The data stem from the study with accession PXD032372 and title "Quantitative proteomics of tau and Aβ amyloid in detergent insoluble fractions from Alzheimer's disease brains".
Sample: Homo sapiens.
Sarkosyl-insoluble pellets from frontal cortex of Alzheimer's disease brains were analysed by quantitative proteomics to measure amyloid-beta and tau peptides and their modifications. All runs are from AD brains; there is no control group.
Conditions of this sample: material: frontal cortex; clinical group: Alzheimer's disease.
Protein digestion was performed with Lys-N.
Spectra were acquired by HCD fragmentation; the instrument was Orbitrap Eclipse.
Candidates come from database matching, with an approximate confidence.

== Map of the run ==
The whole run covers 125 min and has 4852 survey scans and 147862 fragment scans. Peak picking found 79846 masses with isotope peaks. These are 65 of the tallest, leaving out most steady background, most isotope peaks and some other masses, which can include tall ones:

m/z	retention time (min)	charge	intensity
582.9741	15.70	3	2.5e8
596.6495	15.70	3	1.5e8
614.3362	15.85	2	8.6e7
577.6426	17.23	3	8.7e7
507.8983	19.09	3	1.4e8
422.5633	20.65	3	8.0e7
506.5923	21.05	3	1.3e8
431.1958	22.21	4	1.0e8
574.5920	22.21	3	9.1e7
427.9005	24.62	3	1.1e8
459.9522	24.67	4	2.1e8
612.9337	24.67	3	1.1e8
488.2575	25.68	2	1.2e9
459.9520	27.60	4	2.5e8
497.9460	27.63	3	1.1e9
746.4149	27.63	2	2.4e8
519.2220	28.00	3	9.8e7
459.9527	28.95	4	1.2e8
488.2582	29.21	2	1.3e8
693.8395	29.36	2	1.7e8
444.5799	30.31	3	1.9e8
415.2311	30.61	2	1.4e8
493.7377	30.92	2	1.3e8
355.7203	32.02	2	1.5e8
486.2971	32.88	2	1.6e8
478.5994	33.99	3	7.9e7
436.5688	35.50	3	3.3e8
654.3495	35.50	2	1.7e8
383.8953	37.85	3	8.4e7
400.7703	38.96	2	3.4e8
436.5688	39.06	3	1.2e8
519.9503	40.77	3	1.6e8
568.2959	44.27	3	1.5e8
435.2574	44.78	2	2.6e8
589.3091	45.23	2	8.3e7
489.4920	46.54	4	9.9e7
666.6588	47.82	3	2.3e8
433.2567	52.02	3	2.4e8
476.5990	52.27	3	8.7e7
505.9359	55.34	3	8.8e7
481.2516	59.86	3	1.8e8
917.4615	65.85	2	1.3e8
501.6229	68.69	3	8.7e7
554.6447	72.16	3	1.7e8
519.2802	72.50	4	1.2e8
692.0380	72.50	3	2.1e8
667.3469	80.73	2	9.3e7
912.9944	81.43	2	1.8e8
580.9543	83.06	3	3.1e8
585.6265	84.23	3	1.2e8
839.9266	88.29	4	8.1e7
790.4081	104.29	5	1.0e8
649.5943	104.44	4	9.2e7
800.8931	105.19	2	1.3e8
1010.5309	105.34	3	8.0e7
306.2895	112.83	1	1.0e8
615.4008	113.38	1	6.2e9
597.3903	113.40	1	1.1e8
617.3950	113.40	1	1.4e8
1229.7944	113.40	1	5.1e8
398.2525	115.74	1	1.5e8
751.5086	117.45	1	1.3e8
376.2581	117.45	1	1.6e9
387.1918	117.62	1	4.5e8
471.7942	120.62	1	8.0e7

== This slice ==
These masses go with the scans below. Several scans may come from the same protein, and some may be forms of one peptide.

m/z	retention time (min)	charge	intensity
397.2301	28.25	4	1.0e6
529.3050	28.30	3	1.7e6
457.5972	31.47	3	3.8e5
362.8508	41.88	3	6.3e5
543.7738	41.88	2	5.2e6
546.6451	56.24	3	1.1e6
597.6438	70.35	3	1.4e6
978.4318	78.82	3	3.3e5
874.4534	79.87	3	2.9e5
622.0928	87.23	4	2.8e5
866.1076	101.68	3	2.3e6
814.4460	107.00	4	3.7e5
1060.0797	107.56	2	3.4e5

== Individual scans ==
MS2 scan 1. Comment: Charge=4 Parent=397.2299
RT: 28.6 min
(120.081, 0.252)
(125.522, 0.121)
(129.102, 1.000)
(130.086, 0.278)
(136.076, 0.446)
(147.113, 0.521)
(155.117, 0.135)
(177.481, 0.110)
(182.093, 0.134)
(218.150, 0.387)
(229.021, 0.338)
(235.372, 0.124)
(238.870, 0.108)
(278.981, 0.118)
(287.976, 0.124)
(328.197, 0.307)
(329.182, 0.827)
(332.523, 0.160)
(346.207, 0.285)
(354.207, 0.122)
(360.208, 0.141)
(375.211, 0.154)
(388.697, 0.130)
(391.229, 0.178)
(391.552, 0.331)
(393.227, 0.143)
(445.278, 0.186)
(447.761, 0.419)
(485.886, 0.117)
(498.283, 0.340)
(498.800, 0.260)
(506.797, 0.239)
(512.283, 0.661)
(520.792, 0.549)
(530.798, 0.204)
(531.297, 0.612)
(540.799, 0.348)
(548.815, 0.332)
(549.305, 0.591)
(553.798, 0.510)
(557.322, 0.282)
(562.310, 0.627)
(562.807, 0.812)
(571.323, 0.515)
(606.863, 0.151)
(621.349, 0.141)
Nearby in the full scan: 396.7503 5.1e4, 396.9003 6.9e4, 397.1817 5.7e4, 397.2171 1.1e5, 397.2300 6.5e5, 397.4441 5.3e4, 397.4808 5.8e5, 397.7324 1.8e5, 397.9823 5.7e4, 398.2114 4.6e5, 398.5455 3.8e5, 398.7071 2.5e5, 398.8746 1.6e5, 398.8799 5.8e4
Top candidate: KRLDRLEETVQAK
Confidence: 90%
Source protein: Coronin-1A (CORO1A, P31146)
Explained peaks: y(1)+ +K (147.113); y(2)+ +A (218.150); y(3)+ +Q (346.207); y(4)+ +V (445.278); b(8)++ (520.792); b(9)++ +T (571.323); y(1)-H2O+ (129.102); y(1)-NH3+ (130.086); y(3)-H2O+ (328.197); y(3)-NH3+ (329.182); b(7)-NH3++ (447.761); b(8)-NH3++ (512.283); b(9)-H2O++ (562.310); b(9)-NH3++ (562.807)

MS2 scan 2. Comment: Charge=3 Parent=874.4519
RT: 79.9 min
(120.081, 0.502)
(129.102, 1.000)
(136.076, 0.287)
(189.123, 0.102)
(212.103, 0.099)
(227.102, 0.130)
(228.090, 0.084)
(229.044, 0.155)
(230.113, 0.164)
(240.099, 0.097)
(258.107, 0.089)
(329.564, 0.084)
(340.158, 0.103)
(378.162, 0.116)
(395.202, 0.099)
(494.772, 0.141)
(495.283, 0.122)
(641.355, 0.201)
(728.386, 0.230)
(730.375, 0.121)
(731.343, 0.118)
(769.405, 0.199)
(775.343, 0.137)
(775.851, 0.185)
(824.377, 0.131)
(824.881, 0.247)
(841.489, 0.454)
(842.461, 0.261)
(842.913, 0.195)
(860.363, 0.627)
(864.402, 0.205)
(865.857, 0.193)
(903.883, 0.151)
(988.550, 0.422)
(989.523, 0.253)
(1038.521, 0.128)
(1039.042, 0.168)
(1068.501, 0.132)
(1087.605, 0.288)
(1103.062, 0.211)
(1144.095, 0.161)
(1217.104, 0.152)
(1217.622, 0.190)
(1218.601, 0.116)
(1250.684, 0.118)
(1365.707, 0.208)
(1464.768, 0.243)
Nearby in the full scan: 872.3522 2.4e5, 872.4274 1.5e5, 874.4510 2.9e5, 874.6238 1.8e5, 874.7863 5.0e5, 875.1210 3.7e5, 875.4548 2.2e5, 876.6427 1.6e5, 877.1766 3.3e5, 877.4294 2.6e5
Top candidate: KATGSPVSIFVYDVKPGAEEQTQVA
Confidence: 90%
Source protein: N-terminal kinase-like protein (SCYL1, Q96KG9)
Explained peaks: y(2)+ +VA (189.123); b(7)+ (641.355); b(8)+ +S (728.386); b(9)+ +I (841.489); b(10)+ +F (988.550); b(10)++ (494.772); b(11)+ +V (1087.605); b(12)+ +Y (1250.684); b(13)+ +D (1365.707); b(14)+ +V (1464.768); b(20)++ (1038.521); b(23)++ +QTQ (1217.104); b(22)-H2O++ (1144.095); internal ATG-H2O (212.103); internal ATG (230.113); internal GAE (258.107); internal VYD (378.162); F immonium (120.081); Y immonium (136.076)

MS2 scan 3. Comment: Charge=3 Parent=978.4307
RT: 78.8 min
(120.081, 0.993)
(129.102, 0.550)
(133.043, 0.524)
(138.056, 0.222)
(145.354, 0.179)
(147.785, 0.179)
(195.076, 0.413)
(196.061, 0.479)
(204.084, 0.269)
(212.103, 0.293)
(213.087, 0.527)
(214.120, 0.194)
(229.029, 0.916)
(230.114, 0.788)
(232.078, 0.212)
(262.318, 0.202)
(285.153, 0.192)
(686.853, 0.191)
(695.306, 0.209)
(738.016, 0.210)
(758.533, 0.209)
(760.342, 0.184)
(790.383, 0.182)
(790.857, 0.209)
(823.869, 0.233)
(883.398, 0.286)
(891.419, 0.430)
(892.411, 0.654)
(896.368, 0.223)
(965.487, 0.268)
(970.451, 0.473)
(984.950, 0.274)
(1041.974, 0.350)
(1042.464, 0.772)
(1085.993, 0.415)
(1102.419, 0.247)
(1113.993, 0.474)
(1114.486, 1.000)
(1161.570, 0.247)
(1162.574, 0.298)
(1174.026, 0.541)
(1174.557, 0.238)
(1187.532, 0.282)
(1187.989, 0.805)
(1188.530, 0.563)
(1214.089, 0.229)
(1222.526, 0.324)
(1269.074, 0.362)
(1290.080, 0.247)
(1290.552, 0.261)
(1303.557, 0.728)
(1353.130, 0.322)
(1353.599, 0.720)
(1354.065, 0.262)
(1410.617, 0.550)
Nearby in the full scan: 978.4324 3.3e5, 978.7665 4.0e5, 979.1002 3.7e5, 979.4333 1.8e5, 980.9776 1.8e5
Top candidate: KADQC[+57.0215]YEDVRVSQTTWDSGFC[+57.0215]AVNP
Confidence: 60%
Source protein: Coronin-1A (CORO1A, P31146), if the peptide is right
Explained peaks: y(2)+ +NP (230.114); b(13)++ (790.383); b(15)++ +TT (891.419); b(17)++ +WD (1041.974); b(19)++ +SG (1113.993); b(20)++ +F (1187.532); y(2)-H2O+ (212.103); y(2)-NH3+ (213.087); F immonium (120.081); C(cam) immonium (133.043); b(19)++ isotope (1114.486)

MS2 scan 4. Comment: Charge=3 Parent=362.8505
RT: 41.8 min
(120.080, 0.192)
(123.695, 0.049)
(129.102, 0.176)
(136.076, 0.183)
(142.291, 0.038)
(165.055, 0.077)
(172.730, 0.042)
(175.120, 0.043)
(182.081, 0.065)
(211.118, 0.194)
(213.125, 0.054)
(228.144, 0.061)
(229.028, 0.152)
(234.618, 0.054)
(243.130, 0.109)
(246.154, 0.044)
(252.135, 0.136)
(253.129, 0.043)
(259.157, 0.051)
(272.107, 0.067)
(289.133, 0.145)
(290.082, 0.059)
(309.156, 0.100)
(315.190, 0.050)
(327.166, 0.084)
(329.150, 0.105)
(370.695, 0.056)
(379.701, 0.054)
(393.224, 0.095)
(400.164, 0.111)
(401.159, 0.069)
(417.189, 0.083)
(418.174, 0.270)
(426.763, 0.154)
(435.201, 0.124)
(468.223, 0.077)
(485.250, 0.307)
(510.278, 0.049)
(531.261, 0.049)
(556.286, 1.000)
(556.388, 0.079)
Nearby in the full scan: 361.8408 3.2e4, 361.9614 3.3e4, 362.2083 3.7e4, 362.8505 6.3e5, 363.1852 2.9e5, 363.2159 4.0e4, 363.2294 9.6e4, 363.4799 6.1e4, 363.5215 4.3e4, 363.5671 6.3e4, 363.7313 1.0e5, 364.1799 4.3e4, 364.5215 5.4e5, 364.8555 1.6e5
Top candidate: KC[+57.0215]EIARFY
Confidence: 99%
Source protein: Coronin-1A (CORO1A, P31146) (or a close relative)
Explained peaks: y(1)+ +Y (182.081); y(2)+ +F (329.150); y(3)+ +R (485.250); y(3)++ (243.130); y(4)+ +A (556.286); b(2)+ +KC[+57.0215] (289.133); b(3)+ +E (418.174); b(4)+ +I (531.261); b(6)++ +AR (379.701); y(3)-NH3+ (468.223); y(3)-NH3++ (234.618); b(2)-NH3+ (272.107); b(3)-H2O+ (400.164); b(6)-H2O++ (370.695); internal AR (228.144); internal C[+57.0215]E (290.082); F immonium (120.080); Y immonium (136.076)

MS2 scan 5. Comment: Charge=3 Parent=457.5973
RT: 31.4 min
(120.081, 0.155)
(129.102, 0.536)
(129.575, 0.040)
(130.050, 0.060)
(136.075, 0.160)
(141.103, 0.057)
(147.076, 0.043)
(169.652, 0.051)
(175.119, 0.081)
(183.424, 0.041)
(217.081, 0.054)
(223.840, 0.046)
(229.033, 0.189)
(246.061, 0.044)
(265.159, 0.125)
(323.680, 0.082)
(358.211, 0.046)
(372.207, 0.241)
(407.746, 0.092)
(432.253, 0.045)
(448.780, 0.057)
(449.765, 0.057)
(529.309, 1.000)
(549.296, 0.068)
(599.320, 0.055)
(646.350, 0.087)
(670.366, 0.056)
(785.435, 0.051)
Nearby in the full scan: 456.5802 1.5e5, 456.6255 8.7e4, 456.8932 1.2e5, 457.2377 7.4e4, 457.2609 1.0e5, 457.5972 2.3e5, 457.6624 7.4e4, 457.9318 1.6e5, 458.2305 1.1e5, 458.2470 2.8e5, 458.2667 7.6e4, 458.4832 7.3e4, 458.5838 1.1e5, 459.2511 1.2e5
Top candidate: KKYEPPVPTRVG
Confidence: 99%
Source protein: 26S proteasome regulatory subunit 4 (PSMC1, P62191)
Explained peaks: y(4)+ (432.253); y(5)+ +P (529.309); y(5)++ (265.159); b(2)++ +KK (129.102); b(4)+ +YE (549.296); b(5)+ +P (646.350); b(5)++ (323.680); b(6)++ +P (372.207); Y immonium (136.075)

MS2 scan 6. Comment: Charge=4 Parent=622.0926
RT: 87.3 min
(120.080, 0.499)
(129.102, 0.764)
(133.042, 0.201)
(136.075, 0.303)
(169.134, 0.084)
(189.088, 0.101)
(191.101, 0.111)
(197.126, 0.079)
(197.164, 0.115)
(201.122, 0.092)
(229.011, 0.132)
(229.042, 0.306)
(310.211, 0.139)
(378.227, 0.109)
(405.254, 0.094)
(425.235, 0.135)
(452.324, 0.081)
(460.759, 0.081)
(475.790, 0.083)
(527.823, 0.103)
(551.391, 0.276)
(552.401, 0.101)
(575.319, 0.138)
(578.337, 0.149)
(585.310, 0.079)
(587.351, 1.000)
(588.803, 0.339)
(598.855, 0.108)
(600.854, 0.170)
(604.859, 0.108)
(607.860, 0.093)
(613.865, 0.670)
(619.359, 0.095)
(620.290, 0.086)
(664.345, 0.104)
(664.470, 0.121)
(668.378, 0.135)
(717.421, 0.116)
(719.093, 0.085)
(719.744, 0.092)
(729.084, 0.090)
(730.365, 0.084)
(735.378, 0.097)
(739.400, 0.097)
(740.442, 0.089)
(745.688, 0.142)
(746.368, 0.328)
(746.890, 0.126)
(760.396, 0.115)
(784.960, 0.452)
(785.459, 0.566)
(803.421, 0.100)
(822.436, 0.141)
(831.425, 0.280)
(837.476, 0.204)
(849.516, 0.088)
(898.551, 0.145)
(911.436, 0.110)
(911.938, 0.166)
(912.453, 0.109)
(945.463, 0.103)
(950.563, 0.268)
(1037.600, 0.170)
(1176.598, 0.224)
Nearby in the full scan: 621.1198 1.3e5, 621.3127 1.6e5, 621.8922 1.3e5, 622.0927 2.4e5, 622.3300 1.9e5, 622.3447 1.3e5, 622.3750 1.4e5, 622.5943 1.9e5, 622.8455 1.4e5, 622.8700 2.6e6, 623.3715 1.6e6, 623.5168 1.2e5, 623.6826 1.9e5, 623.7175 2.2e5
Top candidate: KILPVLC[+57.0215]GLTVDPEKSVRDQAF
Confidence: 90%
Source protein: N-terminal kinase-like protein (SCYL1, Q96KG9)
Explained peaks: y(6)+ (735.378); y(10)+ (1176.598); y(10)++ (588.803); y(13)++ +TVD (746.368); y(15)++ +GL (831.425); y(16)++ +C[+57.0215] (911.436); b(4)+ (452.324); b(5)+ +V (551.391); b(6)+ +L (664.470); b(3)-H2O++ (169.134); internal LPV (310.211); F immonium (120.080); C(cam) immonium (133.042); y(16)++ isotope (911.938)

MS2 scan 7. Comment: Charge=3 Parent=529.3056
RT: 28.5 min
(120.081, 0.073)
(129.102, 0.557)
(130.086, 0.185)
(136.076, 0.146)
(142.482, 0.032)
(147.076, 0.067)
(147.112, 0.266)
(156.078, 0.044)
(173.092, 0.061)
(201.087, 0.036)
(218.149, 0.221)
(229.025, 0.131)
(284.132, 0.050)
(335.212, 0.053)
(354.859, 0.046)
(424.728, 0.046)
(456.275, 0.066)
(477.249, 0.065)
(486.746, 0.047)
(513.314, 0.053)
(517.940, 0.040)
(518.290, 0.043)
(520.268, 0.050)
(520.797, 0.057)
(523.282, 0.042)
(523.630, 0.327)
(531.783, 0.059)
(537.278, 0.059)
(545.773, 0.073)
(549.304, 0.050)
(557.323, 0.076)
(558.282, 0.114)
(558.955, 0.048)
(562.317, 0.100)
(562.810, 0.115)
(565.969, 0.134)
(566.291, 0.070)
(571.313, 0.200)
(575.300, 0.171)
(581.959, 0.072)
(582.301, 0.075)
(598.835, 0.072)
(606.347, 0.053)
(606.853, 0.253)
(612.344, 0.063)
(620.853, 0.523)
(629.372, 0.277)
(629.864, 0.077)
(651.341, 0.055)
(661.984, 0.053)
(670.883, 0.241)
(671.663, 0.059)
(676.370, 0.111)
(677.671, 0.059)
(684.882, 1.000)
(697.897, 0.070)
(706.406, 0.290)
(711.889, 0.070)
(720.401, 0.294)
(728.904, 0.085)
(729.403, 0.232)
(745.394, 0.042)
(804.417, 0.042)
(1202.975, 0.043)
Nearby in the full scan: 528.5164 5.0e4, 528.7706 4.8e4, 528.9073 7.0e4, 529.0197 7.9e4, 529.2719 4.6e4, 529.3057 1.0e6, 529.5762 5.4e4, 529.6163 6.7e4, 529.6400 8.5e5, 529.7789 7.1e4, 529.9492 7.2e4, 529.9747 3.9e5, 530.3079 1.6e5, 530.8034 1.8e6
The same neutral mass as scan 1, in a different charge state and at about the same time. Recurring here: scan 1's b(8)++, b(9)++, y(1)+ and y(2)+.
Top candidate: KRLDRLEETVQAK
Confidence: 99%
Source protein: Coronin-1A (CORO1A, P31146)
Explained peaks: y(1)+ +K (147.112); y(2)+ +A (218.149); y(7)+ (804.417); y(12)++ (729.403); b(4)+ (513.314); b(5)++ +R (335.212); b(7)++ +LE (456.275); b(8)++ +E (520.797); b(9)++ +T (571.313); b(10)++ +V (620.853); b(11)++ +Q (684.882); b(12)++ +A (720.401); y(1)-H2O+ (129.102); y(1)-NH3+ (130.086); b(9)-H2O++ (562.317); b(9)-NH3++ (562.810); b(10)-NH3++ (612.344); b(11)-NH3++ (676.370); b(12)-NH3++ (711.889); precursor-NH3+++ (523.630)

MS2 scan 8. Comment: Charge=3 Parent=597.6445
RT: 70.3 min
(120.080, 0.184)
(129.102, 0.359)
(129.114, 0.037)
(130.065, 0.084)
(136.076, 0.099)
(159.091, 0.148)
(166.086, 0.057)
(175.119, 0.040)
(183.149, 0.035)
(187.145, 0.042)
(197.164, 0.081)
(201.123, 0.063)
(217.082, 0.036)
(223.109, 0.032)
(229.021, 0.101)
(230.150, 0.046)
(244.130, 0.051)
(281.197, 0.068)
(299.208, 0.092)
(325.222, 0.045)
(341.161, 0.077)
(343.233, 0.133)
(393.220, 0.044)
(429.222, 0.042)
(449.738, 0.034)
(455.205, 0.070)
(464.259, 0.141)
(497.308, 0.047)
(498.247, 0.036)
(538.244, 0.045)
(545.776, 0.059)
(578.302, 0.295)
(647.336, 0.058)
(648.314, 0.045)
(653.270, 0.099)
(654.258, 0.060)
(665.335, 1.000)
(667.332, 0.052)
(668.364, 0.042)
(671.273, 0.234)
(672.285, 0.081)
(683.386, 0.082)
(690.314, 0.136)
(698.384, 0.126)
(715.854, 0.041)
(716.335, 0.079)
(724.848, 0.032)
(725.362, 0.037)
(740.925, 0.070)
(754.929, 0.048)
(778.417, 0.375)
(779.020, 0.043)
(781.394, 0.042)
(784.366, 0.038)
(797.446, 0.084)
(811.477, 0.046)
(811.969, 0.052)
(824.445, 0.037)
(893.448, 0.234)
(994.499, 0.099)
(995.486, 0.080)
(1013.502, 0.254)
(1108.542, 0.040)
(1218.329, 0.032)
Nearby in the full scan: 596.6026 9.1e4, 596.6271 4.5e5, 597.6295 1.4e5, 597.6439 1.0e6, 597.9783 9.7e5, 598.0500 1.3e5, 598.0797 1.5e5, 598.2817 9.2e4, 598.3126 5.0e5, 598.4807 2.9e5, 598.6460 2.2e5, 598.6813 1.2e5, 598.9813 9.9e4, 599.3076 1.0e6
Top candidate: KTLPGWNTDISNARAF
Confidence: 99%
Source protein: Adenylosuccinate synthetase isozyme 2 (ADSS2, P30520)
Explained peaks: y(1)+ +F (166.086); y(3)+ +RA (393.220); y(4)+ +A (464.259); y(5)+ +N (578.302); y(6)+ +S (665.335); y(7)+ +I (778.417); y(8)+ +D (893.448); y(9)+ +T (994.499); y(10)+ +N (1108.542); y(13)++ +PGW (724.848); y(14)++ +L (781.394); b(2)+ +KT (230.150); b(3)+ +L (343.233); b(5)+ +PG (497.308); b(6)+ +W (683.386); b(8)++ +NT (449.738); b(9)+ +D (1013.502); y(6)-NH3+ (648.314); y(13)-H2O++ (715.854); y(13)-NH3++ (716.335); b(3)-H2O+ (325.222); b(9)-H2O+ (995.486); b(9)-H2O++ (498.247); internal IS (201.123); internal TD (217.082); internal PGW (341.161); internal SNAR (429.222); internal PGWN (455.205); internal PGWNTD (671.273); F immonium (120.080); R immonium (129.114); W immonium (159.091)

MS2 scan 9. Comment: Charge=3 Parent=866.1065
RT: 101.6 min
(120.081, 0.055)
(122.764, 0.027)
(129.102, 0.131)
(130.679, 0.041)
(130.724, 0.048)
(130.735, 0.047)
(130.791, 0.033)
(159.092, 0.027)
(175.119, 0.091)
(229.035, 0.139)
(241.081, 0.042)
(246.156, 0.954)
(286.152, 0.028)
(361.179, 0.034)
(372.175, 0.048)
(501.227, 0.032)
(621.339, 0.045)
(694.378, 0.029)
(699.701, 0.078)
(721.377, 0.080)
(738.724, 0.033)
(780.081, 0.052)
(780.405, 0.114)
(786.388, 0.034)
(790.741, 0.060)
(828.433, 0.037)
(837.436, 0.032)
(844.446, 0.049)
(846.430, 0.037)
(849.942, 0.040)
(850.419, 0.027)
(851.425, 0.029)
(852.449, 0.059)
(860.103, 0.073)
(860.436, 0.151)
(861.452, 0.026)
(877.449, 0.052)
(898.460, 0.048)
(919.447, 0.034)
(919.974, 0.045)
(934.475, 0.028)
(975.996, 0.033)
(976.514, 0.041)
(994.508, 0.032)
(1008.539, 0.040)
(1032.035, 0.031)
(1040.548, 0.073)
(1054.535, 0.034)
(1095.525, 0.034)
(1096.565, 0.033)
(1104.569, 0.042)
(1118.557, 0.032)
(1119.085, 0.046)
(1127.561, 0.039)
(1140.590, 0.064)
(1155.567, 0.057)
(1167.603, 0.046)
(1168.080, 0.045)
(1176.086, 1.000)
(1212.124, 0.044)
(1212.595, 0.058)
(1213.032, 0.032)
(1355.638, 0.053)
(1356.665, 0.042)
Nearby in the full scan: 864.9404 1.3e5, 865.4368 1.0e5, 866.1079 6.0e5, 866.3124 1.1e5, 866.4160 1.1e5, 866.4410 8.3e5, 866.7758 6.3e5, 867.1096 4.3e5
Top candidate: [+42.0106]-SELEQLRQEAEQLRNQIQDAR
Confidence: 90%
Source protein: Guanine nucleotide-binding protein subunit beta-4 (GNB4, Q9HAV0)
Explained peaks: y(1)+ +R (175.119); y(2)+ +A (246.156); y(3)+ +D (361.179); y(10)++ (621.339); y(12)++ +AE (721.377); y(14)++ +QE (849.942); y(19)+++ (780.081); b(3)+ +[+42.0106]-SEL (372.175); b(4)+ +E (501.227); b(7)+ +QLR (898.460); b(9)+ +QE (1155.567); b(11)+ +AE (1355.638); b(17)++ (1054.535); b(18)++ +Q (1118.557); b(19)++ +D (1176.086); y(9)-NH3+ (1096.565); y(16)-NH3++ (975.996); y(18)-NH3++ (1104.569); b(2)-H2O+ (241.081); a(9)+ (1127.561); precursor-H2O+++ (860.103); precursor-NH3+++ (860.436)

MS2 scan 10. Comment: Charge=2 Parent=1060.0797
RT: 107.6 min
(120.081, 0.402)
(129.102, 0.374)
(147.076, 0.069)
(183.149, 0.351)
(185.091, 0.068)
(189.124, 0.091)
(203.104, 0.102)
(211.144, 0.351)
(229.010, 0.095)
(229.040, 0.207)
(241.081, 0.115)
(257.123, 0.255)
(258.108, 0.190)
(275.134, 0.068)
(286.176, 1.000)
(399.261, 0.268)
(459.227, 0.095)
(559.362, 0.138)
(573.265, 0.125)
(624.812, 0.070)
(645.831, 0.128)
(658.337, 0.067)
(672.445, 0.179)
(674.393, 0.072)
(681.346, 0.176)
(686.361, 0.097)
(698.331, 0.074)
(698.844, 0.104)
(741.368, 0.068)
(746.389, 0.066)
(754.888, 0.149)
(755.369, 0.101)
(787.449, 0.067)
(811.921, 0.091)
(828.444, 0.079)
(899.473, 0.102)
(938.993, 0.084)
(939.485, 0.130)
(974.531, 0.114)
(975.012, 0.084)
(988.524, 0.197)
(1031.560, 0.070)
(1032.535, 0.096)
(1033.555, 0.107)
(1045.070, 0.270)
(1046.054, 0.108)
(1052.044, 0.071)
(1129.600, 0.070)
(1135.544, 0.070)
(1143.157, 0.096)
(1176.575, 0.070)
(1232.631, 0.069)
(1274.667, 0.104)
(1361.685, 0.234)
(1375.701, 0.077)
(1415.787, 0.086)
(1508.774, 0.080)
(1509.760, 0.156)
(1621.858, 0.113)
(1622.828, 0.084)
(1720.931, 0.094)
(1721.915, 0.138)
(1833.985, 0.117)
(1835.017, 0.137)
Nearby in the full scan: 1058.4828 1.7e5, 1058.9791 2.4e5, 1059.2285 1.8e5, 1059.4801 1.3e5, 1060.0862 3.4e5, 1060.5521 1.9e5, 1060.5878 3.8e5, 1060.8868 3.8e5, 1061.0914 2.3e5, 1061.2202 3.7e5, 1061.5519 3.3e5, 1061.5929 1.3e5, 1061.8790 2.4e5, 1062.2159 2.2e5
Top candidate: KFVALIC[+57.0215]EASGGGAFLVLPLG
Confidence: 99%
Source protein: Coronin-1A (CORO1A, P31146)
Explained peaks: y(2)+ +LG (189.124); y(3)+ +P (286.176); y(4)+ +L (399.261); b(5)+ (559.362); b(6)+ +I (672.445); b(9)+ +C[+57.0215]EA (1032.535); b(13)++ (645.831); b(14)+ +A (1361.685); b(14)++ (681.346); b(15)+ +F (1508.774); b(15)++ (754.888); b(16)+ +L (1621.858); b(17)+ +V (1720.931); b(18)+ +L (1833.985); F immonium (120.081)

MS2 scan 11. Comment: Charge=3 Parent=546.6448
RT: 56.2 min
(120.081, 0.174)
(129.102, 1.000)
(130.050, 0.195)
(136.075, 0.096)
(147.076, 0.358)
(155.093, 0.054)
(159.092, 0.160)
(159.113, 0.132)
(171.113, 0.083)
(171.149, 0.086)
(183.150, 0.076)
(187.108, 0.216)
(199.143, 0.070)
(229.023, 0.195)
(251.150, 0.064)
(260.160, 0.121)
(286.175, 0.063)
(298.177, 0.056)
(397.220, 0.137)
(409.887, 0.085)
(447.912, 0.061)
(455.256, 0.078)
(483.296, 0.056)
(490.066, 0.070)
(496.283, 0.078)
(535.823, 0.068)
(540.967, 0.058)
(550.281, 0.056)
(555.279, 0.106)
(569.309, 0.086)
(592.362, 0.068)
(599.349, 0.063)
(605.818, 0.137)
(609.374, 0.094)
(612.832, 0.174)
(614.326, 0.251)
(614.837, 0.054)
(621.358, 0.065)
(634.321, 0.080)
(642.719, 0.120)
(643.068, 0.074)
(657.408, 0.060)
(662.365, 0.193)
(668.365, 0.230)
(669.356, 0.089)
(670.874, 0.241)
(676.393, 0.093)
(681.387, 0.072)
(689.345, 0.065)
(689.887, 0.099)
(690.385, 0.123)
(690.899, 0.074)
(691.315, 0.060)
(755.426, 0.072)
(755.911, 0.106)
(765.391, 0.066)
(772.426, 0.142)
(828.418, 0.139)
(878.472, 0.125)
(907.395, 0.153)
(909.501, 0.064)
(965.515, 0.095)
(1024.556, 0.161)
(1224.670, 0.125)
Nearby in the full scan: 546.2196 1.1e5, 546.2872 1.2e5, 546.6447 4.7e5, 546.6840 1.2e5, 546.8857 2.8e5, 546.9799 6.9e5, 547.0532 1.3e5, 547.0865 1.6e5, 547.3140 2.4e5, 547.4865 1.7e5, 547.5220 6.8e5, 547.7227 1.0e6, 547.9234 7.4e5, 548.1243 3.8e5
Top candidate: KSVVSLDGDKLVHIQ
Confidence: 99%
Source protein: Fatty acid-binding protein, brain (FABP7, O15540)
Explained peaks: y(1)+ +Q (147.076); y(2)+ +I (260.160); y(3)+ +H (397.220); y(4)+ +V (496.283); y(5)+ +L (609.374); y(8)+ +GDK (909.501); y(8)++ (455.256); y(9)+ +D (1024.556); y(10)++ +L (569.309); y(11)+ +S (1224.670); y(11)++ (612.832); y(12)++ +V (662.365); y(14)++ +SV (755.426); b(5)++ (251.150); b(12)++ (621.358); b(13)++ +H (689.887); y(1)-NH3+ (130.050); b(3)-NH3+ (298.177); b(5)-H2O+ (483.296); b(13)-NH3++ (681.387); precursor-NH3+++ (540.967); internal SVV (286.175); b(13)++ isotope (690.385)

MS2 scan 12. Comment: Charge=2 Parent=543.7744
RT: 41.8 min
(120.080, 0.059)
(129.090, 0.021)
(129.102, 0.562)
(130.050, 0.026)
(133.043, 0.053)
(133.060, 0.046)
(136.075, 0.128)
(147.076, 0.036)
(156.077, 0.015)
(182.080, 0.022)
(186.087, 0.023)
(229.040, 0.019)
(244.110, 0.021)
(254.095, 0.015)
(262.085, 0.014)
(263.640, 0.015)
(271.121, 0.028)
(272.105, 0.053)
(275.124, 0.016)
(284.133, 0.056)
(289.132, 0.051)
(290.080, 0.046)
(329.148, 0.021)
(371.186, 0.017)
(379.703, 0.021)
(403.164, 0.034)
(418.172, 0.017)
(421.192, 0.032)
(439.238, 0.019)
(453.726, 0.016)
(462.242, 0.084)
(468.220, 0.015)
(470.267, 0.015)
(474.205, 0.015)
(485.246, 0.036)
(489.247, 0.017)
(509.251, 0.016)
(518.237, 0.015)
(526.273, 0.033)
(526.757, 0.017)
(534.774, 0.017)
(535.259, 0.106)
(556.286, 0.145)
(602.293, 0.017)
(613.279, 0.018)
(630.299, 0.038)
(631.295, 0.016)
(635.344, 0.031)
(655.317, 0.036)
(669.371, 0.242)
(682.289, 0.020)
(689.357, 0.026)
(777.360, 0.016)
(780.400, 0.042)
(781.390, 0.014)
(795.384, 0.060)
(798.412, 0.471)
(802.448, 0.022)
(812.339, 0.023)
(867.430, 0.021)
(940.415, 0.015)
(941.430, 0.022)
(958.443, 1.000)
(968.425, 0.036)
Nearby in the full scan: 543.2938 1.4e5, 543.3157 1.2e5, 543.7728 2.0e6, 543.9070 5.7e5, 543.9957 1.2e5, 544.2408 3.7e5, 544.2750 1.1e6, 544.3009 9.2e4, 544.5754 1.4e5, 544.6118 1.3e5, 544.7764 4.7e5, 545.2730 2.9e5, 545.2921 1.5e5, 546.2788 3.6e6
The same neutral mass as scan 4, at another charge and at about the same time. Shared peaks include scan 4's b(2)+, b(3)+, b(6)++, y(1)+, y(2)+, y(3)+ and y(4)+.
Top candidate: KC[+57.0215]EIARFY
Confidence: 99%
Source protein: Coronin-1A (CORO1A, P31146) (or a close relative)
Explained peaks: y(1)+ +Y (182.080); y(2)+ +F (329.148); y(3)+ +R (485.246); y(4)+ +A (556.286); y(5)+ +I (669.371); y(6)+ +E (798.412); y(7)+ +C[+57.0215] (958.443); b(2)+ +KC[+57.0215] (289.132); b(3)+ +E (418.172); b(5)+ +IA (602.293); b(6)++ +R (379.703); y(3)-NH3+ (468.220); y(6)-H2O+ (780.400); y(6)-NH3+ (781.390); b(2)-H2O+ (271.121); b(2)-NH3+ (272.105); b(6)-NH3++ (371.186); precursor-NH3++ (535.259); internal C[+57.0215]E-CO (262.085); internal C[+57.0215]E (290.080); internal C[+57.0215]EI (403.164); internal EIAR (470.267); F immonium (120.080); C(cam) immonium (133.043); Y immonium (136.075)

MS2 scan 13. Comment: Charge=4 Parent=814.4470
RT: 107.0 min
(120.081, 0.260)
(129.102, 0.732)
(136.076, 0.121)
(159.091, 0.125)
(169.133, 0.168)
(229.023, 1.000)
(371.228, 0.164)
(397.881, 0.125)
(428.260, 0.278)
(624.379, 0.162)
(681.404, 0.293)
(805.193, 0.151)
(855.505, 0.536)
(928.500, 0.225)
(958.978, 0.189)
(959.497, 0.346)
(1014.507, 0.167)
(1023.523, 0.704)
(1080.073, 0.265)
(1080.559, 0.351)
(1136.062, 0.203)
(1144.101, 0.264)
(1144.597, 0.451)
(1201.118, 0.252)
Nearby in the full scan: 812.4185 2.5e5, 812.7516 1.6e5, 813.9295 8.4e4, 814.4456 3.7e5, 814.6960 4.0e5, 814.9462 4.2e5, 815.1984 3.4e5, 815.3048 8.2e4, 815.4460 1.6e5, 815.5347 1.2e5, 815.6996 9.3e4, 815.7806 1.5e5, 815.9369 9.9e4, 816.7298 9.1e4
Top candidate: KELPVNAQNYVRFIEDELQIPVKWIGVG
Confidence: 90%
Source protein: Adenylosuccinate synthetase isozyme 2 (ADSS2, P30520)
Explained peaks: y(8)+ (855.505); y(8)++ (428.260); b(3)+ +KEL (371.228); b(6)+ +PVN (681.404); b(16)++ (958.978); b(17)++ +E (1023.523); b(18)++ +L (1080.073); b(19)++ +Q (1144.101); b(17)-H2O++ (1014.507); F immonium (120.081); Y immonium (136.076); W immonium (159.091); b(19)++ isotope (1144.597)

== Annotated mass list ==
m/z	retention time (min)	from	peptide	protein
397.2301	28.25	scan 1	KRLDRLEETVQAK	CORO1A
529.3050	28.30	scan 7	KRLDRLEETVQAK	CORO1A
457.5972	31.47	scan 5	KKYEPPVPTRVG	PSMC1
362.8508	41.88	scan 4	KC[+57.0215]EIARFY	CORO1A (or a close relative)
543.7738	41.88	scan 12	KC[+57.0215]EIARFY	CORO1A (or a close relative)
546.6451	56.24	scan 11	KSVVSLDGDKLVHIQ	FABP7
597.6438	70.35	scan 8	KTLPGWNTDISNARAF	ADSS2
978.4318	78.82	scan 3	KADQC[+57.0215]YEDVRVSQTTWDSGFC[+57.0215]AVNP (uncertain)	CORO1A, if the peptide is right
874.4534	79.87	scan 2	KATGSPVSIFVYDVKPGAEEQTQVA	SCYL1
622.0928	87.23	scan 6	KILPVLC[+57.0215]GLTVDPEKSVRDQAF	SCYL1
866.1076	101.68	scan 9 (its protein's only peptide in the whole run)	[+42.0106]-SELEQLRQEAEQLRNQIQDAR	GNB4 (rests on one peptide)
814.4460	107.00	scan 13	KELPVNAQNYVRFIEDELQIPVKWIGVG	ADSS2
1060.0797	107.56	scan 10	KFVALIC[+57.0215]EASGGGAFLVLPLG	CORO1A

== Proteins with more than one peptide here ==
- Scans 1, 4, 7, 10 and 12: 3 peptides of Coronin-1A (CORO1A, P31146). These scans cover residues 45-65, 331-338 and 449-461 of its 461 residues. 1 of the peptides could also come from a close relative. Scan 3 may belong here too.
- Scans 2 and 6: 2 peptides of N-terminal kinase-like protein (SCYL1, Q96KG9). These scans cover residues 37-61 and 506-527 of its 808 residues.
- Scans 8 and 13: 2 peptides of Adenylosuccinate synthetase isozyme 2 (ADSS2, P30520). These scans cover residues 403-446 of its 456 residues.